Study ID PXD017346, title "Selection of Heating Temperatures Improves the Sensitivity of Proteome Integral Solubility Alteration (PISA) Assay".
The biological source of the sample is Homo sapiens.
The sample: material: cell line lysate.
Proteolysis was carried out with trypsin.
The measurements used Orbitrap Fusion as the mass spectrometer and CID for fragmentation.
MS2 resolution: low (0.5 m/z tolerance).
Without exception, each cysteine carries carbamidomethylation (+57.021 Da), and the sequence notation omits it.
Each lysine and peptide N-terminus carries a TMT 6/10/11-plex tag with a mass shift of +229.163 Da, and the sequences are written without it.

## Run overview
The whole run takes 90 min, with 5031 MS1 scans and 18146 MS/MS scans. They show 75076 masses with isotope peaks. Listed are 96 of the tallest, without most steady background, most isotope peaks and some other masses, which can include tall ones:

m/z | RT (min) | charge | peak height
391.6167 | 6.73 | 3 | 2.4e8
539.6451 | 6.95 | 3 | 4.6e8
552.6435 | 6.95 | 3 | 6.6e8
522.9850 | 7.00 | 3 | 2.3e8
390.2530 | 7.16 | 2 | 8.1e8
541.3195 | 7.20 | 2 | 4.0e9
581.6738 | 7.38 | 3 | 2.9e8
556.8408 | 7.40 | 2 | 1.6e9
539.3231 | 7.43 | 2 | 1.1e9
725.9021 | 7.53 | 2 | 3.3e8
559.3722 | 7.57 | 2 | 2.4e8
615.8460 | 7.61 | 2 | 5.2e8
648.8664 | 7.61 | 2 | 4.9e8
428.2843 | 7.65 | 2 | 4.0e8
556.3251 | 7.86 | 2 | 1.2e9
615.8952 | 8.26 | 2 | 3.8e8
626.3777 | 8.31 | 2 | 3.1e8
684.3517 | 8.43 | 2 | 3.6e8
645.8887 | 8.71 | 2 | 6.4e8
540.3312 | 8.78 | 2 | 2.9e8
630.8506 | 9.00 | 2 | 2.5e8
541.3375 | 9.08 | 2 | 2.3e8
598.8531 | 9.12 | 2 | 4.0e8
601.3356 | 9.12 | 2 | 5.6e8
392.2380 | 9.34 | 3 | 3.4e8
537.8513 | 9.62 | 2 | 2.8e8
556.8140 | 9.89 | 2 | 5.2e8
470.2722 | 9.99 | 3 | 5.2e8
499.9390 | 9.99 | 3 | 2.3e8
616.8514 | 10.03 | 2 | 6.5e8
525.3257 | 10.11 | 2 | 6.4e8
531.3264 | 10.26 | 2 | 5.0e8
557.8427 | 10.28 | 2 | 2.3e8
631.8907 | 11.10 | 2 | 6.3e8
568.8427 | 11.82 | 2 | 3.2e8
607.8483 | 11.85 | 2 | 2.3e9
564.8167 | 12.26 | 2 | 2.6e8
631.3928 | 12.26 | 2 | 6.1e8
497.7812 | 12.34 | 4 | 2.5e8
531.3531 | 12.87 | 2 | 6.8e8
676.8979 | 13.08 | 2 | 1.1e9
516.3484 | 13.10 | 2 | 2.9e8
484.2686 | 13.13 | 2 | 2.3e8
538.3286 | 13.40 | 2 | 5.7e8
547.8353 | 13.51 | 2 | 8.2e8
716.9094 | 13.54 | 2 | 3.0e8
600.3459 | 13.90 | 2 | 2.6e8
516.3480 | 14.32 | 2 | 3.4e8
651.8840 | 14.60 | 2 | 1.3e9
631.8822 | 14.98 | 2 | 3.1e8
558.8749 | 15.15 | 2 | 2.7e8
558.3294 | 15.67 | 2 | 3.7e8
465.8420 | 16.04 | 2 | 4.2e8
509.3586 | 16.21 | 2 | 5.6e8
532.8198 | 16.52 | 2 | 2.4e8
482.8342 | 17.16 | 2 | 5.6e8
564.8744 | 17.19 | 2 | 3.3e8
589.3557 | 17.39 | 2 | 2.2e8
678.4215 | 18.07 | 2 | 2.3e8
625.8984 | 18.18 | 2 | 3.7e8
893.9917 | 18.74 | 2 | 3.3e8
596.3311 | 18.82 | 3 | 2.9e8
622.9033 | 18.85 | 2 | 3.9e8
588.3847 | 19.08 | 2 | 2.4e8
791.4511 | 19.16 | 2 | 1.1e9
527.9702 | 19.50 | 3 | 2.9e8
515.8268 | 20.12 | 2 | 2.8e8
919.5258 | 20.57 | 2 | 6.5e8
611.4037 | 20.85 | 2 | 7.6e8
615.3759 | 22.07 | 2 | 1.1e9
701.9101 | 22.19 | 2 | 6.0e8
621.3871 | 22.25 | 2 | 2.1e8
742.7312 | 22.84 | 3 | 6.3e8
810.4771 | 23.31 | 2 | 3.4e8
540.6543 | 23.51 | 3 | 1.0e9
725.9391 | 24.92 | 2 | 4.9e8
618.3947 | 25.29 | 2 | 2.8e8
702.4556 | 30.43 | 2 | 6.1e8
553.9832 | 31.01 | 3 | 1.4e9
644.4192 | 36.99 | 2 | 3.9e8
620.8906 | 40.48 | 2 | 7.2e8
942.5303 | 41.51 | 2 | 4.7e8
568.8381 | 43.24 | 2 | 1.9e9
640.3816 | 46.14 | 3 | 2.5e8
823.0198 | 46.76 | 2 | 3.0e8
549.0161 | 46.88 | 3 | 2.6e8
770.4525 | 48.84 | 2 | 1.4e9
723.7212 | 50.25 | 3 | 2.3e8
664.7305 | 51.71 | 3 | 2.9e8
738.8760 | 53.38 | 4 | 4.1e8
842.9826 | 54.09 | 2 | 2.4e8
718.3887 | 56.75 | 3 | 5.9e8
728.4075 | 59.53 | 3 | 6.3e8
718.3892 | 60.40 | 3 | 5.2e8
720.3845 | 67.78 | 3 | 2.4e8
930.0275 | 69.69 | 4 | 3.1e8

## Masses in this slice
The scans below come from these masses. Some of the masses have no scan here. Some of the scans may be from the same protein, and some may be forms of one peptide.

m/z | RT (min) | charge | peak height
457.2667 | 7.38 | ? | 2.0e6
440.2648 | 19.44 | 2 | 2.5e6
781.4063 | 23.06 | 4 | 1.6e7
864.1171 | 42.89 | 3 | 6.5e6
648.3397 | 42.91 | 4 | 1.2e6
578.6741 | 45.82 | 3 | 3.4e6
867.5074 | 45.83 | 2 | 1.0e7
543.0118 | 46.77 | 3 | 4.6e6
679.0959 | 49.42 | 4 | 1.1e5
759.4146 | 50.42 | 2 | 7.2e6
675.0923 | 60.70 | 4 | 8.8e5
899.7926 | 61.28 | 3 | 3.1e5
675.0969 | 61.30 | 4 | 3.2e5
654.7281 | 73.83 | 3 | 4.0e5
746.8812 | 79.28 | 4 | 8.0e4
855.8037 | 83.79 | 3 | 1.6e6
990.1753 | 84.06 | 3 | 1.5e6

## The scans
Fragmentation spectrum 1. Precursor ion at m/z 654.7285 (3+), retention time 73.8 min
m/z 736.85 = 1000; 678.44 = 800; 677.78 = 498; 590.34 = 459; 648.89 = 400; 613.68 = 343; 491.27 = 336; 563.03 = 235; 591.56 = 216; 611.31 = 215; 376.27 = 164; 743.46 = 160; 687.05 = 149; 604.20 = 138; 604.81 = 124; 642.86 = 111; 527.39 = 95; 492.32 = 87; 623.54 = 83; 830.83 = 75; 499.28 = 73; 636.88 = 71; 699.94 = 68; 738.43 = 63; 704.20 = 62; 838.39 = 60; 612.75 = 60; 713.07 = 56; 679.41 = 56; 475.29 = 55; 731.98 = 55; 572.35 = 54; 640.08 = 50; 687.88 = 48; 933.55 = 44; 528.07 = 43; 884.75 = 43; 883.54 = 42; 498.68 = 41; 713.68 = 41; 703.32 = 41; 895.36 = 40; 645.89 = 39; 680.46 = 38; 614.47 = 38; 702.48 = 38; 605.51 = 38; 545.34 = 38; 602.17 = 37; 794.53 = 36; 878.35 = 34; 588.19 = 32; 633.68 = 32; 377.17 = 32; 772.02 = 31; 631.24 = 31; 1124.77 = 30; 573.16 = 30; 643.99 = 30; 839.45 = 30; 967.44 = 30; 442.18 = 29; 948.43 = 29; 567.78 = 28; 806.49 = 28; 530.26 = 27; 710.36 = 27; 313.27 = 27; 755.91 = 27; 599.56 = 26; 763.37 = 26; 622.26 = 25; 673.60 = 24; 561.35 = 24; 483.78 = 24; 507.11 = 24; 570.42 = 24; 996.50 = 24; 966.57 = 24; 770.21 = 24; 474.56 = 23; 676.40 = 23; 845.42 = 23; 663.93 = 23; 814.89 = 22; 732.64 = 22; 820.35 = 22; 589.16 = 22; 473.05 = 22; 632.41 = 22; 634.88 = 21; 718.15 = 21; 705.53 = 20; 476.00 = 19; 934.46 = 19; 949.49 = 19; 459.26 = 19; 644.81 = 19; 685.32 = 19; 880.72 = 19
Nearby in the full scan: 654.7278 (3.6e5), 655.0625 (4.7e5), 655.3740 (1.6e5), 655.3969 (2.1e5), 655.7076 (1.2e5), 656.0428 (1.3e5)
What each peak is: 376.27 is y1+, 377.17 is y1+ isotope, 491.27 is y2+, 492.32 is y2+ isotope, 527.39 is b8++, 563.03 is b9++, 590.34 is y3+, 604.20 is b10-H2O++, 613.68 is b10++, 623.54 is b4-H2O+, 648.89 is precursor-H2O+++, 677.78 is b11-H2O++, 687.05 is b11++, 736.85 is b12++, 838.39 is y5+, 839.45 is y5+ isotope, 883.54 is b6+, 966.57 is y7+, 1124.77 is b9+
Candidates:
* INALELLGATFVDK (confidence 0.99)
Source protein: Protein fem-1 homolog C (FEM1C, Q96JP0)

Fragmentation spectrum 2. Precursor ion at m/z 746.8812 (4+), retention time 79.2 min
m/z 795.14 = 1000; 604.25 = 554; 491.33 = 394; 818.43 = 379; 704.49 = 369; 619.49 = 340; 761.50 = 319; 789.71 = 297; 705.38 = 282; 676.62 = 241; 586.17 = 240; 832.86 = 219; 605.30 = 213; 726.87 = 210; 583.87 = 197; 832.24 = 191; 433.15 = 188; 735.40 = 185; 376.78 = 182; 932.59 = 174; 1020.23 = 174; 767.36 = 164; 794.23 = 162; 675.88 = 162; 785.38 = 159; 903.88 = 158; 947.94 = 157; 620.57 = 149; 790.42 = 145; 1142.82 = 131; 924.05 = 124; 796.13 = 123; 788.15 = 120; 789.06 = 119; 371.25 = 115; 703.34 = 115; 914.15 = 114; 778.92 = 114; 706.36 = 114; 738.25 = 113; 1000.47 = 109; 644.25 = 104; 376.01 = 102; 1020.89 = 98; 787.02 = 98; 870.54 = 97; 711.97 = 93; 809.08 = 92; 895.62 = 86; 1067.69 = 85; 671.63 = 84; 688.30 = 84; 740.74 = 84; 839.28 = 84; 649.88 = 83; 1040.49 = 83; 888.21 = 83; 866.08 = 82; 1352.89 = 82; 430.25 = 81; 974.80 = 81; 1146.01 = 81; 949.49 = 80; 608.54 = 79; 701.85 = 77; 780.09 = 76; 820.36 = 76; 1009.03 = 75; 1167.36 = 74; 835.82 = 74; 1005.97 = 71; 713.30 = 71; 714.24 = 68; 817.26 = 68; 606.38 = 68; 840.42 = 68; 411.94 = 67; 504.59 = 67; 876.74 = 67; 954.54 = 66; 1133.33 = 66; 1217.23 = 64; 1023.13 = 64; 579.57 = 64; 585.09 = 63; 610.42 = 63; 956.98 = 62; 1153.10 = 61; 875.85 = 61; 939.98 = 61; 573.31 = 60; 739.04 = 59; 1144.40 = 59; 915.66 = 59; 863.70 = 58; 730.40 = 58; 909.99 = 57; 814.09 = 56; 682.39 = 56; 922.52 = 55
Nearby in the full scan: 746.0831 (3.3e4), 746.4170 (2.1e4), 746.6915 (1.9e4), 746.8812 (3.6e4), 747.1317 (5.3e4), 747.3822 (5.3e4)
What each peak is: 430.25 is b2+, 491.33 is y2+, 604.25 is y3+, 605.30 is y3+ isotope, 619.49 is b9++, 675.88 is b10++, 703.34 is y4+, 704.49 is b11++, 761.50 is b5+, 789.71 is y10++, 909.99 is y13++, 974.80 is y14++
Candidates:
* TVLFAFEEAIGYM[Oxidation]CCPFVLDK (confidence 0.99)
Source protein: Phosphopentomutase (PGM2, Q96G03)

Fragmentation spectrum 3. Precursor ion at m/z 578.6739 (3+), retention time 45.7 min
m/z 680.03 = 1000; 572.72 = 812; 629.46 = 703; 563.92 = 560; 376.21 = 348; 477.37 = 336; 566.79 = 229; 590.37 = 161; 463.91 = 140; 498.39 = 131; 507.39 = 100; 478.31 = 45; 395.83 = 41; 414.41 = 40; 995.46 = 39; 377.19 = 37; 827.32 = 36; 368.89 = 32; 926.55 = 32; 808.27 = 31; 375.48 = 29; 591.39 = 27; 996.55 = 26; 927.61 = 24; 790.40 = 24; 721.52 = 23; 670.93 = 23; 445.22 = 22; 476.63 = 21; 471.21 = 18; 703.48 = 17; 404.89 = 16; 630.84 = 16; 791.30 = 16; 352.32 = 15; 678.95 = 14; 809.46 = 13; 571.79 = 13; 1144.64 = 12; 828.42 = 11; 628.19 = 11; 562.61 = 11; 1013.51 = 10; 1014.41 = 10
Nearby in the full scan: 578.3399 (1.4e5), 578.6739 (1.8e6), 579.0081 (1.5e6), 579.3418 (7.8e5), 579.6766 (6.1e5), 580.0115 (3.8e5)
What each peak is: 376.21 is y1+, 377.19 is y1+ isotope, 395.83 is y5-H2O++, 414.41 is b5++, 445.22 is y6-H2O++, 463.91 is b6++, 477.37 is y2+, 478.31 is y2+ isotope, 498.39 is b7-H2O++, 507.39 is b7++, 563.92 is b8-H2O++, 590.37 is y3+, 591.39 is y3+ isotope, 629.46 is b9++, 670.93 is b10-H2O++, 680.03 is b10++, 721.52 is y4+, 790.40 is y5-H2O+, 808.27 is y5+, 809.46 is y5+ isotope, 827.32 is b5+, 828.42 is b5+ isotope, 926.55 is b6+, 927.61 is b6+ isotope, 995.46 is b7-H2O+, 996.55 is b7-H2O+ isotope, 1013.51 is b7+, 1144.64 is b8+
Candidates:
* QIPCVVSMLTK (confidence 0.99)
Source protein: Caspase-7 (CASP7, P55210)

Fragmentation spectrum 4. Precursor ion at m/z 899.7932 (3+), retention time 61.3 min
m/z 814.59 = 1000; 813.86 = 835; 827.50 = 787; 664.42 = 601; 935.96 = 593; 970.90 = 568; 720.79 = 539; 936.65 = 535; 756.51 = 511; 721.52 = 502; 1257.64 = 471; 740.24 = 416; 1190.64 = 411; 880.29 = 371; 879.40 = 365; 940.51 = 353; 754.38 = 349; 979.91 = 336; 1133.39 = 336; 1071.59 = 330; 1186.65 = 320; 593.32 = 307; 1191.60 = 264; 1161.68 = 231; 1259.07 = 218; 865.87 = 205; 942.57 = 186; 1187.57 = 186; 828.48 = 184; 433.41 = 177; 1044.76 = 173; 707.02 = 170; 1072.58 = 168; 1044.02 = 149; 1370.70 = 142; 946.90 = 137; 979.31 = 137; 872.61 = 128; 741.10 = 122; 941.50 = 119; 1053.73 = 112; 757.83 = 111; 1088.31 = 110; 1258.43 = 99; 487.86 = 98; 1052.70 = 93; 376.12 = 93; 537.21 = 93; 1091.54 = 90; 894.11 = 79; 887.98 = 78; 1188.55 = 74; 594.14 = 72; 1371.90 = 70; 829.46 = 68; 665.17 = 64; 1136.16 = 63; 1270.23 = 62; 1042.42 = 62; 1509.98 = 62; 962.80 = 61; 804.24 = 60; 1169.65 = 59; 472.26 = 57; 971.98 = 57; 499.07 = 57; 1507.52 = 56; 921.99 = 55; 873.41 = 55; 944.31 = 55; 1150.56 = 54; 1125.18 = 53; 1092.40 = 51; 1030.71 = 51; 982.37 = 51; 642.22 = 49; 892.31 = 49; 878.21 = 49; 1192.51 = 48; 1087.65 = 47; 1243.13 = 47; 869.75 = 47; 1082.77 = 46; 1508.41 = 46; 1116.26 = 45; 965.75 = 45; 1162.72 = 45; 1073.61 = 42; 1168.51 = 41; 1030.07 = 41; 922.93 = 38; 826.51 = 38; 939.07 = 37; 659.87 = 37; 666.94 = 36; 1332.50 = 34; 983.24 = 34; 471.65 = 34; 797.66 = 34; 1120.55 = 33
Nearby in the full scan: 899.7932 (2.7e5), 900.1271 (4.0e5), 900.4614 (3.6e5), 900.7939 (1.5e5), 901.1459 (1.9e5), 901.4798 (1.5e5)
What each peak is: 433.41 is y2+, 593.32 is y3+, 594.14 is y3+ isotope, 664.42 is b10++, 720.79 is b11++, 740.24 is y4+, 741.10 is y4+ isotope, 754.38 is y11++, 756.51 is b12++, 813.86 is b13++, 827.50 is y5+, 828.48 is y5+ isotope, 879.40 is b14++, 935.96 is b15++, 940.51 is y6+, 941.50 is y6+ isotope, 942.57 is b7-H2O+, 979.91 is b16++, 1044.02 is b17-H2O++, 1071.59 is y7+, 1072.58 is y7+ isotope, 1091.54 is b8+, 1092.40 is b8+ isotope, 1133.39 is b18++, 1161.68 is b19++, 1186.65 is y8+, 1187.57 is y8+ isotope, 1190.64 is b9+, 1191.60 is b9+ isotope, 1257.64 is y9+, 1370.70 is y10+, 1371.90 is y10+ isotope
Candidates:
* LCSSPVSMVHLADMLSFCGK (confidence 0.99)
Source protein: Protein misato homolog 1 (MSTO1, Q9BUK6)

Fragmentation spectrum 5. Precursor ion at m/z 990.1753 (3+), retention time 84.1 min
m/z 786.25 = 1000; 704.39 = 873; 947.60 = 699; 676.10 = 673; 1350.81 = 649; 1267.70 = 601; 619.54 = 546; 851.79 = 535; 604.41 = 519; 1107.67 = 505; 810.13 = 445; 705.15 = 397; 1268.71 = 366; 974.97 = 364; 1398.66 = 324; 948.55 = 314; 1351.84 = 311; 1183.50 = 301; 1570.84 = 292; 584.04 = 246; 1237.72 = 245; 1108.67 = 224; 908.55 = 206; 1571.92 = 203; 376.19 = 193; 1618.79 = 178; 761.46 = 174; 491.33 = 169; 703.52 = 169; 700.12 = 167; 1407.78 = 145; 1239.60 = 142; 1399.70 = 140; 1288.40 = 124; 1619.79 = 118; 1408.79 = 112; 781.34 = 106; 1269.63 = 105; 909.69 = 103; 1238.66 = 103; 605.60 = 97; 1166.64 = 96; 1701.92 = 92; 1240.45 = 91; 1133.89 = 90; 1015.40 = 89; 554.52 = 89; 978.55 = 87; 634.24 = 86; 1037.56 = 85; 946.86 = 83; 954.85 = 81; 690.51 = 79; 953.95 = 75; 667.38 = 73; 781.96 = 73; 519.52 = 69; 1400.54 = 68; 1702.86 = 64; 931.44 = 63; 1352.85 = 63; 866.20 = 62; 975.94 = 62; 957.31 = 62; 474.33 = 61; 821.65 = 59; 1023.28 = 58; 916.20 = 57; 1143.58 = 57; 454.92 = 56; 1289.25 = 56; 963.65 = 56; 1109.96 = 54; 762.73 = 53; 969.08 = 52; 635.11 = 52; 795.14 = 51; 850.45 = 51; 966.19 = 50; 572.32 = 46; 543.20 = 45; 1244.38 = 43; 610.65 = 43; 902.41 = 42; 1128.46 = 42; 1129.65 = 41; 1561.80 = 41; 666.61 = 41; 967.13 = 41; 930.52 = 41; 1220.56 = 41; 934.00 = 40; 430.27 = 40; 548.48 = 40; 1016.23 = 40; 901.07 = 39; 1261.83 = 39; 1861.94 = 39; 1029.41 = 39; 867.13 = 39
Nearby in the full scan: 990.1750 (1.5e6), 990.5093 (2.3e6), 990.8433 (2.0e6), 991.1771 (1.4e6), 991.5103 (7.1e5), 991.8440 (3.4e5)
Against scan 2, this peptide measures about 15.99 Da lighter. Recurring here: that scan's b2+, b5+, b9++, b10++, b11++, y2+, y3+ and y4+. Moved by the same mass, divided by the ion's charge: that scan's y10++ to 781.34.
What each peak is: 376.19 is y1+, 430.27 is b2+, 491.33 is y2+, 554.52 is y7++, 584.04 is b8++, 604.41 is y3+, 605.60 is y3+ isotope, 619.54 is b9++, 634.24 is y8++, 676.10 is b10++, 690.51 is b4+, 700.12 is y9++, 703.52 is y4+, 704.39 is b11++, 761.46 is b5+, 781.34 is y10++, 786.25 is b12++, 810.13 is y11++, 850.45 is y5+, 851.79 is b13++, 908.55 is b6+, 909.69 is b6+ isotope, 930.52 is y6-NH3+, 931.44 is b14++, 947.60 is y6+, 948.55 is y6+ isotope, 1037.56 is b7+, 1107.67 is y7+, 1108.67 is y7+ isotope, 1133.89 is b17++, 1166.64 is b8+, 1183.50 is b18++, 1237.72 is b9+, 1238.66 is b9+ isotope, 1239.60 is b19++, 1267.70 is y8+, 1268.71 is y8+ isotope, 1288.40 is b20-H2O++, 1350.81 is b10+, 1351.84 is b10+ isotope, 1398.66 is y9+, 1399.70 is y9+ isotope, 1407.78 is b11+, 1408.79 is b11+ isotope, 1561.80 is y10+, 1570.84 is b12+, 1571.92 is b12+ isotope, 1618.79 is y11+, 1619.79 is y11+ isotope, 1701.92 is b13+, 1702.86 is b13+ isotope, 1861.94 is b14+
Candidates:
* TVLFAFEEAIGYMCCPFVLDK (confidence 0.99)
Source protein: Phosphopentomutase (PGM2, Q96G03)

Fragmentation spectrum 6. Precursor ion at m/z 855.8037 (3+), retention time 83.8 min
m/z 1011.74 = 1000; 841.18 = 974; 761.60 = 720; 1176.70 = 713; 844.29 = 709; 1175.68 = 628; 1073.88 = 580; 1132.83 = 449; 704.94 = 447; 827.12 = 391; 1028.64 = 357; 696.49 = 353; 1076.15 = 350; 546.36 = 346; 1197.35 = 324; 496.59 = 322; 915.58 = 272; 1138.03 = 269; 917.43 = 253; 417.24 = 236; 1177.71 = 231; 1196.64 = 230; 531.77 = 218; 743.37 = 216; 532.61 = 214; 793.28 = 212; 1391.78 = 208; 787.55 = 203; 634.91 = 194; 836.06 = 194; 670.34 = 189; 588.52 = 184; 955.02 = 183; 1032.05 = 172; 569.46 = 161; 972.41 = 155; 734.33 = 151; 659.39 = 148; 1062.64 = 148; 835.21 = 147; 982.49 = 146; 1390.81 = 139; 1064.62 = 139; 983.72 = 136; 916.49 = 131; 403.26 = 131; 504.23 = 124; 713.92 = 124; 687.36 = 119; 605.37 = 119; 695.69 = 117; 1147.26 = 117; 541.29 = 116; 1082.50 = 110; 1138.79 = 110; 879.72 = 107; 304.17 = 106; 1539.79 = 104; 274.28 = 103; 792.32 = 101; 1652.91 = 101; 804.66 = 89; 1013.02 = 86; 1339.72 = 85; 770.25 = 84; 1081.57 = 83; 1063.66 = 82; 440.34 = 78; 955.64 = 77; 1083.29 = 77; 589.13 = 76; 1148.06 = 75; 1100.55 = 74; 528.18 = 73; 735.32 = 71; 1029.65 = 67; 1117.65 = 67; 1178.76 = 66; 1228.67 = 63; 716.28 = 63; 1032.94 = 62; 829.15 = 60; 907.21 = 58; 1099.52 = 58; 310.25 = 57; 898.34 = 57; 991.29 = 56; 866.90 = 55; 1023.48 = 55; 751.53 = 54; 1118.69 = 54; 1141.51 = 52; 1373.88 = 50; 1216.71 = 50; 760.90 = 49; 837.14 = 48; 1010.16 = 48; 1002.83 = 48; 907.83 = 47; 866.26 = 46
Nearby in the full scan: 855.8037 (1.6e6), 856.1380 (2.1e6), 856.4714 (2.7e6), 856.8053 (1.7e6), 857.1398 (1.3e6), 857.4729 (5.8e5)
What each peak is: 274.28 is y2+, 403.26 is y3+, 504.23 is y4+ or b2+, 541.29 is y9++, 605.37 is y5+, 695.69 is y12++, 716.28 is y6-H2O+, 734.33 is y6+, 735.32 is y6+ isotope, 743.37 is b11++ or y13-H2O++, 792.32 is b12++, 844.29 is y15++, 866.26 is b13++, 982.49 is y8+, 1032.05 is y18++ or b16++, 1062.64 is b7+, 1063.66 is b7+ isotope, 1064.62 is y9-NH3+, 1081.57 is y9+, 1082.50 is b17++, 1175.68 is b8+, 1196.64 is b19++, 1390.81 is y12+
Candidates:
* NCFLNLAIPIVVFTETTEVR (confidence 0.99)
Source protein: Ubiquitin-like modifier-activating enzyme 6 (UBA6, A0AVT1)

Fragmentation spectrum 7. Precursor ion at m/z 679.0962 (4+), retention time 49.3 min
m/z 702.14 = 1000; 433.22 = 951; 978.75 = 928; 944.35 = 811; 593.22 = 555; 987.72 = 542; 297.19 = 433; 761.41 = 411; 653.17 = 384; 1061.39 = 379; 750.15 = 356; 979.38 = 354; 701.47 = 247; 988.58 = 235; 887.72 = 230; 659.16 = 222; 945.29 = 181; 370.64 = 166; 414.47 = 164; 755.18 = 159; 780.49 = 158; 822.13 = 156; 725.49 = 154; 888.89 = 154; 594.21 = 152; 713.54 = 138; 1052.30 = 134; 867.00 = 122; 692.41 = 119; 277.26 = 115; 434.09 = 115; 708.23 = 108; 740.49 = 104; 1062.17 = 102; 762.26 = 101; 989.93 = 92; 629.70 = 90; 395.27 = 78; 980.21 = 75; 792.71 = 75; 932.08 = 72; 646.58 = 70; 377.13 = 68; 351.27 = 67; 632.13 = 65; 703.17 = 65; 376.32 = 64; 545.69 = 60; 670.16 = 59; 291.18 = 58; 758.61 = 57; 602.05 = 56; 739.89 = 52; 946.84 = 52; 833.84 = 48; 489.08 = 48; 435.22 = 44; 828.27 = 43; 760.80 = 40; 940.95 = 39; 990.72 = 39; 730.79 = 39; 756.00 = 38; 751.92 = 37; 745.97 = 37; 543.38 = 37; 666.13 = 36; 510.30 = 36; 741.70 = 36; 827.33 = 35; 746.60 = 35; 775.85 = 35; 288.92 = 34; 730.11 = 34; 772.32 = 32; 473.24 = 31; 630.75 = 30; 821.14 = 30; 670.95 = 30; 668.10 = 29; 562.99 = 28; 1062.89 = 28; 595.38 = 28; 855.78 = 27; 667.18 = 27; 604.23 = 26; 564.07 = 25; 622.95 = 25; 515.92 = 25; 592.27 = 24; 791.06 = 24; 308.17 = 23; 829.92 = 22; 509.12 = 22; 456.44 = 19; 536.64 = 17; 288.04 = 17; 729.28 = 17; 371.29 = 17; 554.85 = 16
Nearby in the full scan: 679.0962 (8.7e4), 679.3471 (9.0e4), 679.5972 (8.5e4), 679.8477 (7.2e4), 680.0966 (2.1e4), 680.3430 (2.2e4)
Against scan 4, the neutral mass is about 16.00 Da heavier. Recurring here: scan 4's y2+, y3+, y4+ and y5+. Moved by the same mass, divided by the ion's charge: that scan's b13++ to 822.13, b14++ to 887.72, b15++ to 944.35, b16++ to 987.72.
What each peak is: 297.19 is y3++, 370.64 is y4++, 376.32 is y1+, 414.47 is y5++, 433.22 is y2+, 434.09 is y2+ isotope, 593.22 is y3+, 594.21 is y3+ isotope, 740.49 is y4+, 822.13 is b13++, 827.33 is y5+, 887.72 is b14++, 944.35 is b15++, 978.75 is b16-H2O++, 987.72 is b16++, 1052.30 is b17-H2O++, 1061.39 is b17++
Candidates:
* LCSSPVSM[Oxidation]VHLADMLSFCGK (confidence 0.80)
* LCSSPVSMVHLADM[Oxidation]LSFCGK (confidence 0.15)
The site of the modification is ambiguous.
Source protein: Protein misato homolog 1 (MSTO1, Q9BUK6)

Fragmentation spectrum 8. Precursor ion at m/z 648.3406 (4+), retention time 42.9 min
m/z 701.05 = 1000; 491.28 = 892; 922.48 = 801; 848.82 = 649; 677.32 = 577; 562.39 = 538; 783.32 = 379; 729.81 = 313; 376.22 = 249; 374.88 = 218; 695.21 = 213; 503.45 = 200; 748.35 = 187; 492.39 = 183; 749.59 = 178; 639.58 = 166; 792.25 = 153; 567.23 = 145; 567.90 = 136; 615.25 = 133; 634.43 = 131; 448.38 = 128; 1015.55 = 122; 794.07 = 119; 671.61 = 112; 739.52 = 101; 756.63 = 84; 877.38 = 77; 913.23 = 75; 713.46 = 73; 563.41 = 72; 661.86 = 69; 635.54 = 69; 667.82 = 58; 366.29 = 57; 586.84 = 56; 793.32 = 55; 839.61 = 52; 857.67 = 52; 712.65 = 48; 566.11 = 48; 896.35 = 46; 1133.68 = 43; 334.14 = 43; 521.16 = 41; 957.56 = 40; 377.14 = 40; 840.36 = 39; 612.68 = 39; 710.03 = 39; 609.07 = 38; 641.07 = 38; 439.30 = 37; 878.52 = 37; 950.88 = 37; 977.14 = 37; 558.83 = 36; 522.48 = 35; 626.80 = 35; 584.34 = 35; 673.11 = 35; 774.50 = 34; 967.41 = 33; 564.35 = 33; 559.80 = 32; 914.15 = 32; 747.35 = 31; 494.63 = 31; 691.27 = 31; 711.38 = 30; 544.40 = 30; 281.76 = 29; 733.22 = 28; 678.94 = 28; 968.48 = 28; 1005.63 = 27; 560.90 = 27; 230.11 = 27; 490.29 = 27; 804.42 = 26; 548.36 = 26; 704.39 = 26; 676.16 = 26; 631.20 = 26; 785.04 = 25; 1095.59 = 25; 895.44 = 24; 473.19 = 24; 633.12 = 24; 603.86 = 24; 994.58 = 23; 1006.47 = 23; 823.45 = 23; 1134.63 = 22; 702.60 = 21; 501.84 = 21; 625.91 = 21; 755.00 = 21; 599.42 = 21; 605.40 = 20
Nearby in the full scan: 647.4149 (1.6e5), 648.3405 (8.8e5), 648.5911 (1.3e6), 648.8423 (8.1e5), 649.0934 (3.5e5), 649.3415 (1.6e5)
What each peak is: 374.88 is y4++, 376.22 is y1+, 377.14 is y1+ isotope, 448.38 is y5++, 491.28 is y2+, 492.39 is y2+ isotope, 503.45 is b6++ or b2-H2O+, 521.16 is b2+, 562.39 is y3+, 563.41 is y3+ isotope, 634.43 is b3+, 635.54 is b3+ isotope, 729.81 is y10++, 748.35 is y4+, 756.63 is b10++, 792.25 is b11++, 848.82 is b12++, 895.44 is y5+, 1005.63 is b6+, 1133.68 is b7+, 1134.63 is b7+ isotope
Candidates:
* QYLDQQQYQSALFWADK (confidence 0.99)
Source protein: Cell division cycle protein 16 homolog (CDC16, Q13042)

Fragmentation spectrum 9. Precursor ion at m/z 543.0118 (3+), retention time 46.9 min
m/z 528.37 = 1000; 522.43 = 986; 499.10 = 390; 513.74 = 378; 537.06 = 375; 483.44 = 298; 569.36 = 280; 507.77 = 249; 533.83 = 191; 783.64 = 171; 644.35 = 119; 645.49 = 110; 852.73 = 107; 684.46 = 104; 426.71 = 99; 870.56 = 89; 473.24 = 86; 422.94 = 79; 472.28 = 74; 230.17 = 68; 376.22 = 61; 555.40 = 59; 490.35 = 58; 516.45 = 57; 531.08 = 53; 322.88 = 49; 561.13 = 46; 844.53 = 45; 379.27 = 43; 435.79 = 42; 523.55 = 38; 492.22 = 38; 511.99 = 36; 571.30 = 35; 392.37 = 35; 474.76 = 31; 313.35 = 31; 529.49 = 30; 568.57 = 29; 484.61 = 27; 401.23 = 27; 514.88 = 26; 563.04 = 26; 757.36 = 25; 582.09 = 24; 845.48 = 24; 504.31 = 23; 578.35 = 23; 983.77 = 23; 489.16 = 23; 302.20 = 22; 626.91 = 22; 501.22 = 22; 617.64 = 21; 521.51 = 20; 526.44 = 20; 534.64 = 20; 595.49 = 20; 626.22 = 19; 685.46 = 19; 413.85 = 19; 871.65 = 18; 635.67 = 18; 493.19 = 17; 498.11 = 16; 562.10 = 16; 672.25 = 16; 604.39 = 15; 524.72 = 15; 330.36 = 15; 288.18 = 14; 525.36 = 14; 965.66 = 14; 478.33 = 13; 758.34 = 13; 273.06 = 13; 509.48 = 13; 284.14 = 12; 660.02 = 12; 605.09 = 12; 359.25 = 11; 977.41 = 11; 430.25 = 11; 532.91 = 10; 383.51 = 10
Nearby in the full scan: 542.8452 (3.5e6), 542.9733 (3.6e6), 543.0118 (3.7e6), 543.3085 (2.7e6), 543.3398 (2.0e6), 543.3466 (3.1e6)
What each peak is: 376.22 is y1+, 379.27 is y5++, 392.37 is b5++, 422.94 is y6++, 426.71 is b6-H2O++, 435.79 is b6++, 473.24 is y2-NH3+, 483.44 is b7-H2O++, 490.35 is y2+, 528.37 is y8++, 533.83 is b8++, 537.06 is precursor-H2O+++, 569.36 is b9++, 571.30 is b3+, 644.35 is y4+, 684.46 is b4+, 685.46 is b4+ isotope, 783.64 is b5+, 844.53 is y6+, 845.48 is y6+ isotope, 870.56 is b6+, 871.65 is b6+ isotope, 983.77 is b7+
Candidates:
* VLELVSIT[Dehydrated]ANK (confidence 0.90)
Source protein: Serine hydroxymethyltransferase, mitochondrial (SHMT2, P34897)

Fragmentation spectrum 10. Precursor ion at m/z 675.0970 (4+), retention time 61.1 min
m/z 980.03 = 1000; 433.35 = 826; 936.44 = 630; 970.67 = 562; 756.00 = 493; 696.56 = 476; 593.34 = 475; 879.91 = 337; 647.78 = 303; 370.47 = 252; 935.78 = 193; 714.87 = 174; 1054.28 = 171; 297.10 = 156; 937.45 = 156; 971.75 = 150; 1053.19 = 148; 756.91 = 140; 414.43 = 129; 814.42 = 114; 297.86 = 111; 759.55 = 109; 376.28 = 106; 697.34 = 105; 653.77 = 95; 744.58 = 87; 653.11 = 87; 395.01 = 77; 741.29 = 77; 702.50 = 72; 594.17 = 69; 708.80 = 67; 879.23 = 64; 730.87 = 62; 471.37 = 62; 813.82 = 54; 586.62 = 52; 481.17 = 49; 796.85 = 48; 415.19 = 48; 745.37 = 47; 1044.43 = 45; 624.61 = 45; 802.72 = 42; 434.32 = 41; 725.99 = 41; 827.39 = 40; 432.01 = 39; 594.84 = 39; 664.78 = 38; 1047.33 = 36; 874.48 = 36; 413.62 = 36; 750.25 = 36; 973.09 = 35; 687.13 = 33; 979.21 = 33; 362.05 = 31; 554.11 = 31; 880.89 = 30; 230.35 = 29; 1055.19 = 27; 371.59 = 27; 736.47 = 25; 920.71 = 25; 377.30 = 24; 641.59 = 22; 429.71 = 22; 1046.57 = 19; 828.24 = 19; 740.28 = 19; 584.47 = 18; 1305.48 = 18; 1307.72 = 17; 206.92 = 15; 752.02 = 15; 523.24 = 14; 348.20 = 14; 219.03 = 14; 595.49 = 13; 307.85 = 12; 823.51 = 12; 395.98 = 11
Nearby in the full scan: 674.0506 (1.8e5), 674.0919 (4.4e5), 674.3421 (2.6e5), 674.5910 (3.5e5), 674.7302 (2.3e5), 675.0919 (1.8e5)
Same neutral mass as scan 4, in a different charge state and at about the same time. Recurring here: scan 4's b15++, y2+, y3+ and y5+.
What each peak is: 297.10 is y3++, 376.28 is y1+, 377.30 is y1+ isotope, 414.43 is y5++, 433.35 is y2+, 434.32 is y2+ isotope, 593.34 is y3+, 594.17 is y3+ isotope, 827.39 is y5+, 828.24 is y5+ isotope, 879.91 is b14++, 936.44 is b15++, 970.67 is b16-H2O++, 1053.19 is b17++
Candidates:
* LCSSPVSMVHLADMLSFCGK (confidence 0.99)
Source protein: Protein misato homolog 1 (MSTO1, Q9BUK6)

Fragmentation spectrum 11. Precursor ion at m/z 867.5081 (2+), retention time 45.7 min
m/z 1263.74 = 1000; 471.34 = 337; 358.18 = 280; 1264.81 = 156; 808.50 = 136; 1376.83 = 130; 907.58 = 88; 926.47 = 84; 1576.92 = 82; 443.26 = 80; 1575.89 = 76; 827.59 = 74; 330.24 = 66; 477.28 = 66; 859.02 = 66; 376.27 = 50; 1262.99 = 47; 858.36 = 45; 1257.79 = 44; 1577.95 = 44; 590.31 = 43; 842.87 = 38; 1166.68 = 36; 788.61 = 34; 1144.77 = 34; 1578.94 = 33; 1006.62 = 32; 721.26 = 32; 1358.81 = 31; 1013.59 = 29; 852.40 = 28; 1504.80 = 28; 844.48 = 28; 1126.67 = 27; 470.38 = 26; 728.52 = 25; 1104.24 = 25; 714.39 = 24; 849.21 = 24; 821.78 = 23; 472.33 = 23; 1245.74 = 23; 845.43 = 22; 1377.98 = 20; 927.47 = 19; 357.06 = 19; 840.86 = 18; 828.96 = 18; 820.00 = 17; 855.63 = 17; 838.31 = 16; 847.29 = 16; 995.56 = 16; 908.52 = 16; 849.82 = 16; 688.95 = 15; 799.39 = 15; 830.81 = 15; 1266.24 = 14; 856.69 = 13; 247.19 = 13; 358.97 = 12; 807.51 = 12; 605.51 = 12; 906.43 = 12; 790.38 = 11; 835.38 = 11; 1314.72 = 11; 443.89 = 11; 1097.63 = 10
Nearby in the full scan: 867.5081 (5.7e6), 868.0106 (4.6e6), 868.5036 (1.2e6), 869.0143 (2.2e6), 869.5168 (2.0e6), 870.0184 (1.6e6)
The same neutral mass as scan 3, in a different charge state and at about the same time. Shared peaks include scan 3's b5+, b6+, b7+, b8+, y1+, y2+, y3+ and y5+.
What each peak is: 330.24 is a1+, 358.18 is b1+, 376.27 is y1+, 443.26 is a2+, 471.34 is b2+, 472.33 is b2+ isotope, 477.28 is y2+, 590.31 is y3+, 728.52 is b4+, 808.50 is y5+, 827.59 is b5+, 907.58 is y6+, 926.47 is b6+, 927.47 is b6+ isotope, 1006.62 is y7+, 1013.59 is b7+, 1126.67 is b8-H2O+, 1144.77 is b8+, 1166.68 is y8+, 1245.74 is y9-H2O+, 1257.79 is b9+, 1263.74 is y9+, 1264.81 is y9+ isotope, 1376.83 is y10+, 1377.98 is y10+ isotope
Candidates:
* QIPCVVSMLTK (confidence 0.99)
Source protein: Caspase-7 (CASP7, P55210)

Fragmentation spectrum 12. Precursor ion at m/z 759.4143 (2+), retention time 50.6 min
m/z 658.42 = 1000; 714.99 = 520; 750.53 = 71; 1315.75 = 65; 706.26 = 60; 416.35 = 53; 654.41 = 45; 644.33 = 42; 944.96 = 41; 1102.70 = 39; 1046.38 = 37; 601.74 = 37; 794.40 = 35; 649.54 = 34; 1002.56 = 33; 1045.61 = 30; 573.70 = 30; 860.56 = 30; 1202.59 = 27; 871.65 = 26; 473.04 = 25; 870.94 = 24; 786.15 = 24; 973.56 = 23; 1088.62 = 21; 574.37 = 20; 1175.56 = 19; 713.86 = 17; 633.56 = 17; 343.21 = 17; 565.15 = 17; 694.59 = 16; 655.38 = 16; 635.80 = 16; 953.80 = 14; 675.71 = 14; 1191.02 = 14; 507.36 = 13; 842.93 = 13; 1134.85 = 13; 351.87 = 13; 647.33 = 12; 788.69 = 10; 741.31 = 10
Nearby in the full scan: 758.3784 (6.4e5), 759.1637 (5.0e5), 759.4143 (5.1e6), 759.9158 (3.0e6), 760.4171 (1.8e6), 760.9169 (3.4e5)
What each peak is: 644.33 is a5+, 654.41 is b5-H2O+, 658.42 is y6+, 750.53 is precursor-H2O++, 860.56 is b7+, 973.56 is b8+, 1088.62 is b9+, 1202.59 is b10+, 1315.75 is b11+
Candidates:
* IGNTGGMLDNILA (confidence 0.99)
Source protein: ATP-citrate synthase (ACLY, P53396)

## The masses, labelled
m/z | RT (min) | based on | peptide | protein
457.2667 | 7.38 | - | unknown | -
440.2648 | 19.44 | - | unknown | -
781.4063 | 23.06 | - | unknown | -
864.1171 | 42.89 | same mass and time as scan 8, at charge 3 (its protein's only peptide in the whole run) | QYLDQQQYQSALFWADK | CDC16 (rests on one peptide)
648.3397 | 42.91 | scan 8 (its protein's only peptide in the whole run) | QYLDQQQYQSALFWADK | CDC16 (rests on one peptide)
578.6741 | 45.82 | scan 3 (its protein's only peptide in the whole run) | QIPCVVSMLTK | CASP7 (rests on one peptide)
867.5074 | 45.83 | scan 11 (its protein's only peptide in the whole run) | QIPCVVSMLTK | CASP7 (rests on one peptide)
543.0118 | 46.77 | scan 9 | VLELVSIT[Dehydrated]ANK | SHMT2
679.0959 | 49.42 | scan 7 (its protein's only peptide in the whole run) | LCSSPVSM[Oxidation]VHLADMLSFCGK (site uncertain) | MSTO1 (rests on one peptide)
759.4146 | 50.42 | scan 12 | IGNTGGMLDNILA | ACLY
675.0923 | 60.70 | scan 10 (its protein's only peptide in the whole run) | LCSSPVSMVHLADMLSFCGK | MSTO1 (rests on one peptide)
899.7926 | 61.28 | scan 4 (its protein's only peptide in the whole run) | LCSSPVSMVHLADMLSFCGK | MSTO1 (rests on one peptide)
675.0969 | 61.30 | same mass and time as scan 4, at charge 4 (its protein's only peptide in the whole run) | LCSSPVSMVHLADMLSFCGK | MSTO1 (rests on one peptide)
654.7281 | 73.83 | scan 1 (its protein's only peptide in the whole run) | INALELLGATFVDK | FEM1C (rests on one peptide)
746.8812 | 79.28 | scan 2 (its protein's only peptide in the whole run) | TVLFAFEEAIGYM[Oxidation]CCPFVLDK | PGM2 (rests on one peptide)
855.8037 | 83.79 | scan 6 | NCFLNLAIPIVVFTETTEVR | UBA6
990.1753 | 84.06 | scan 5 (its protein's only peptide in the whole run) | TVLFAFEEAIGYMCCPFVLDK | PGM2 (rests on one peptide)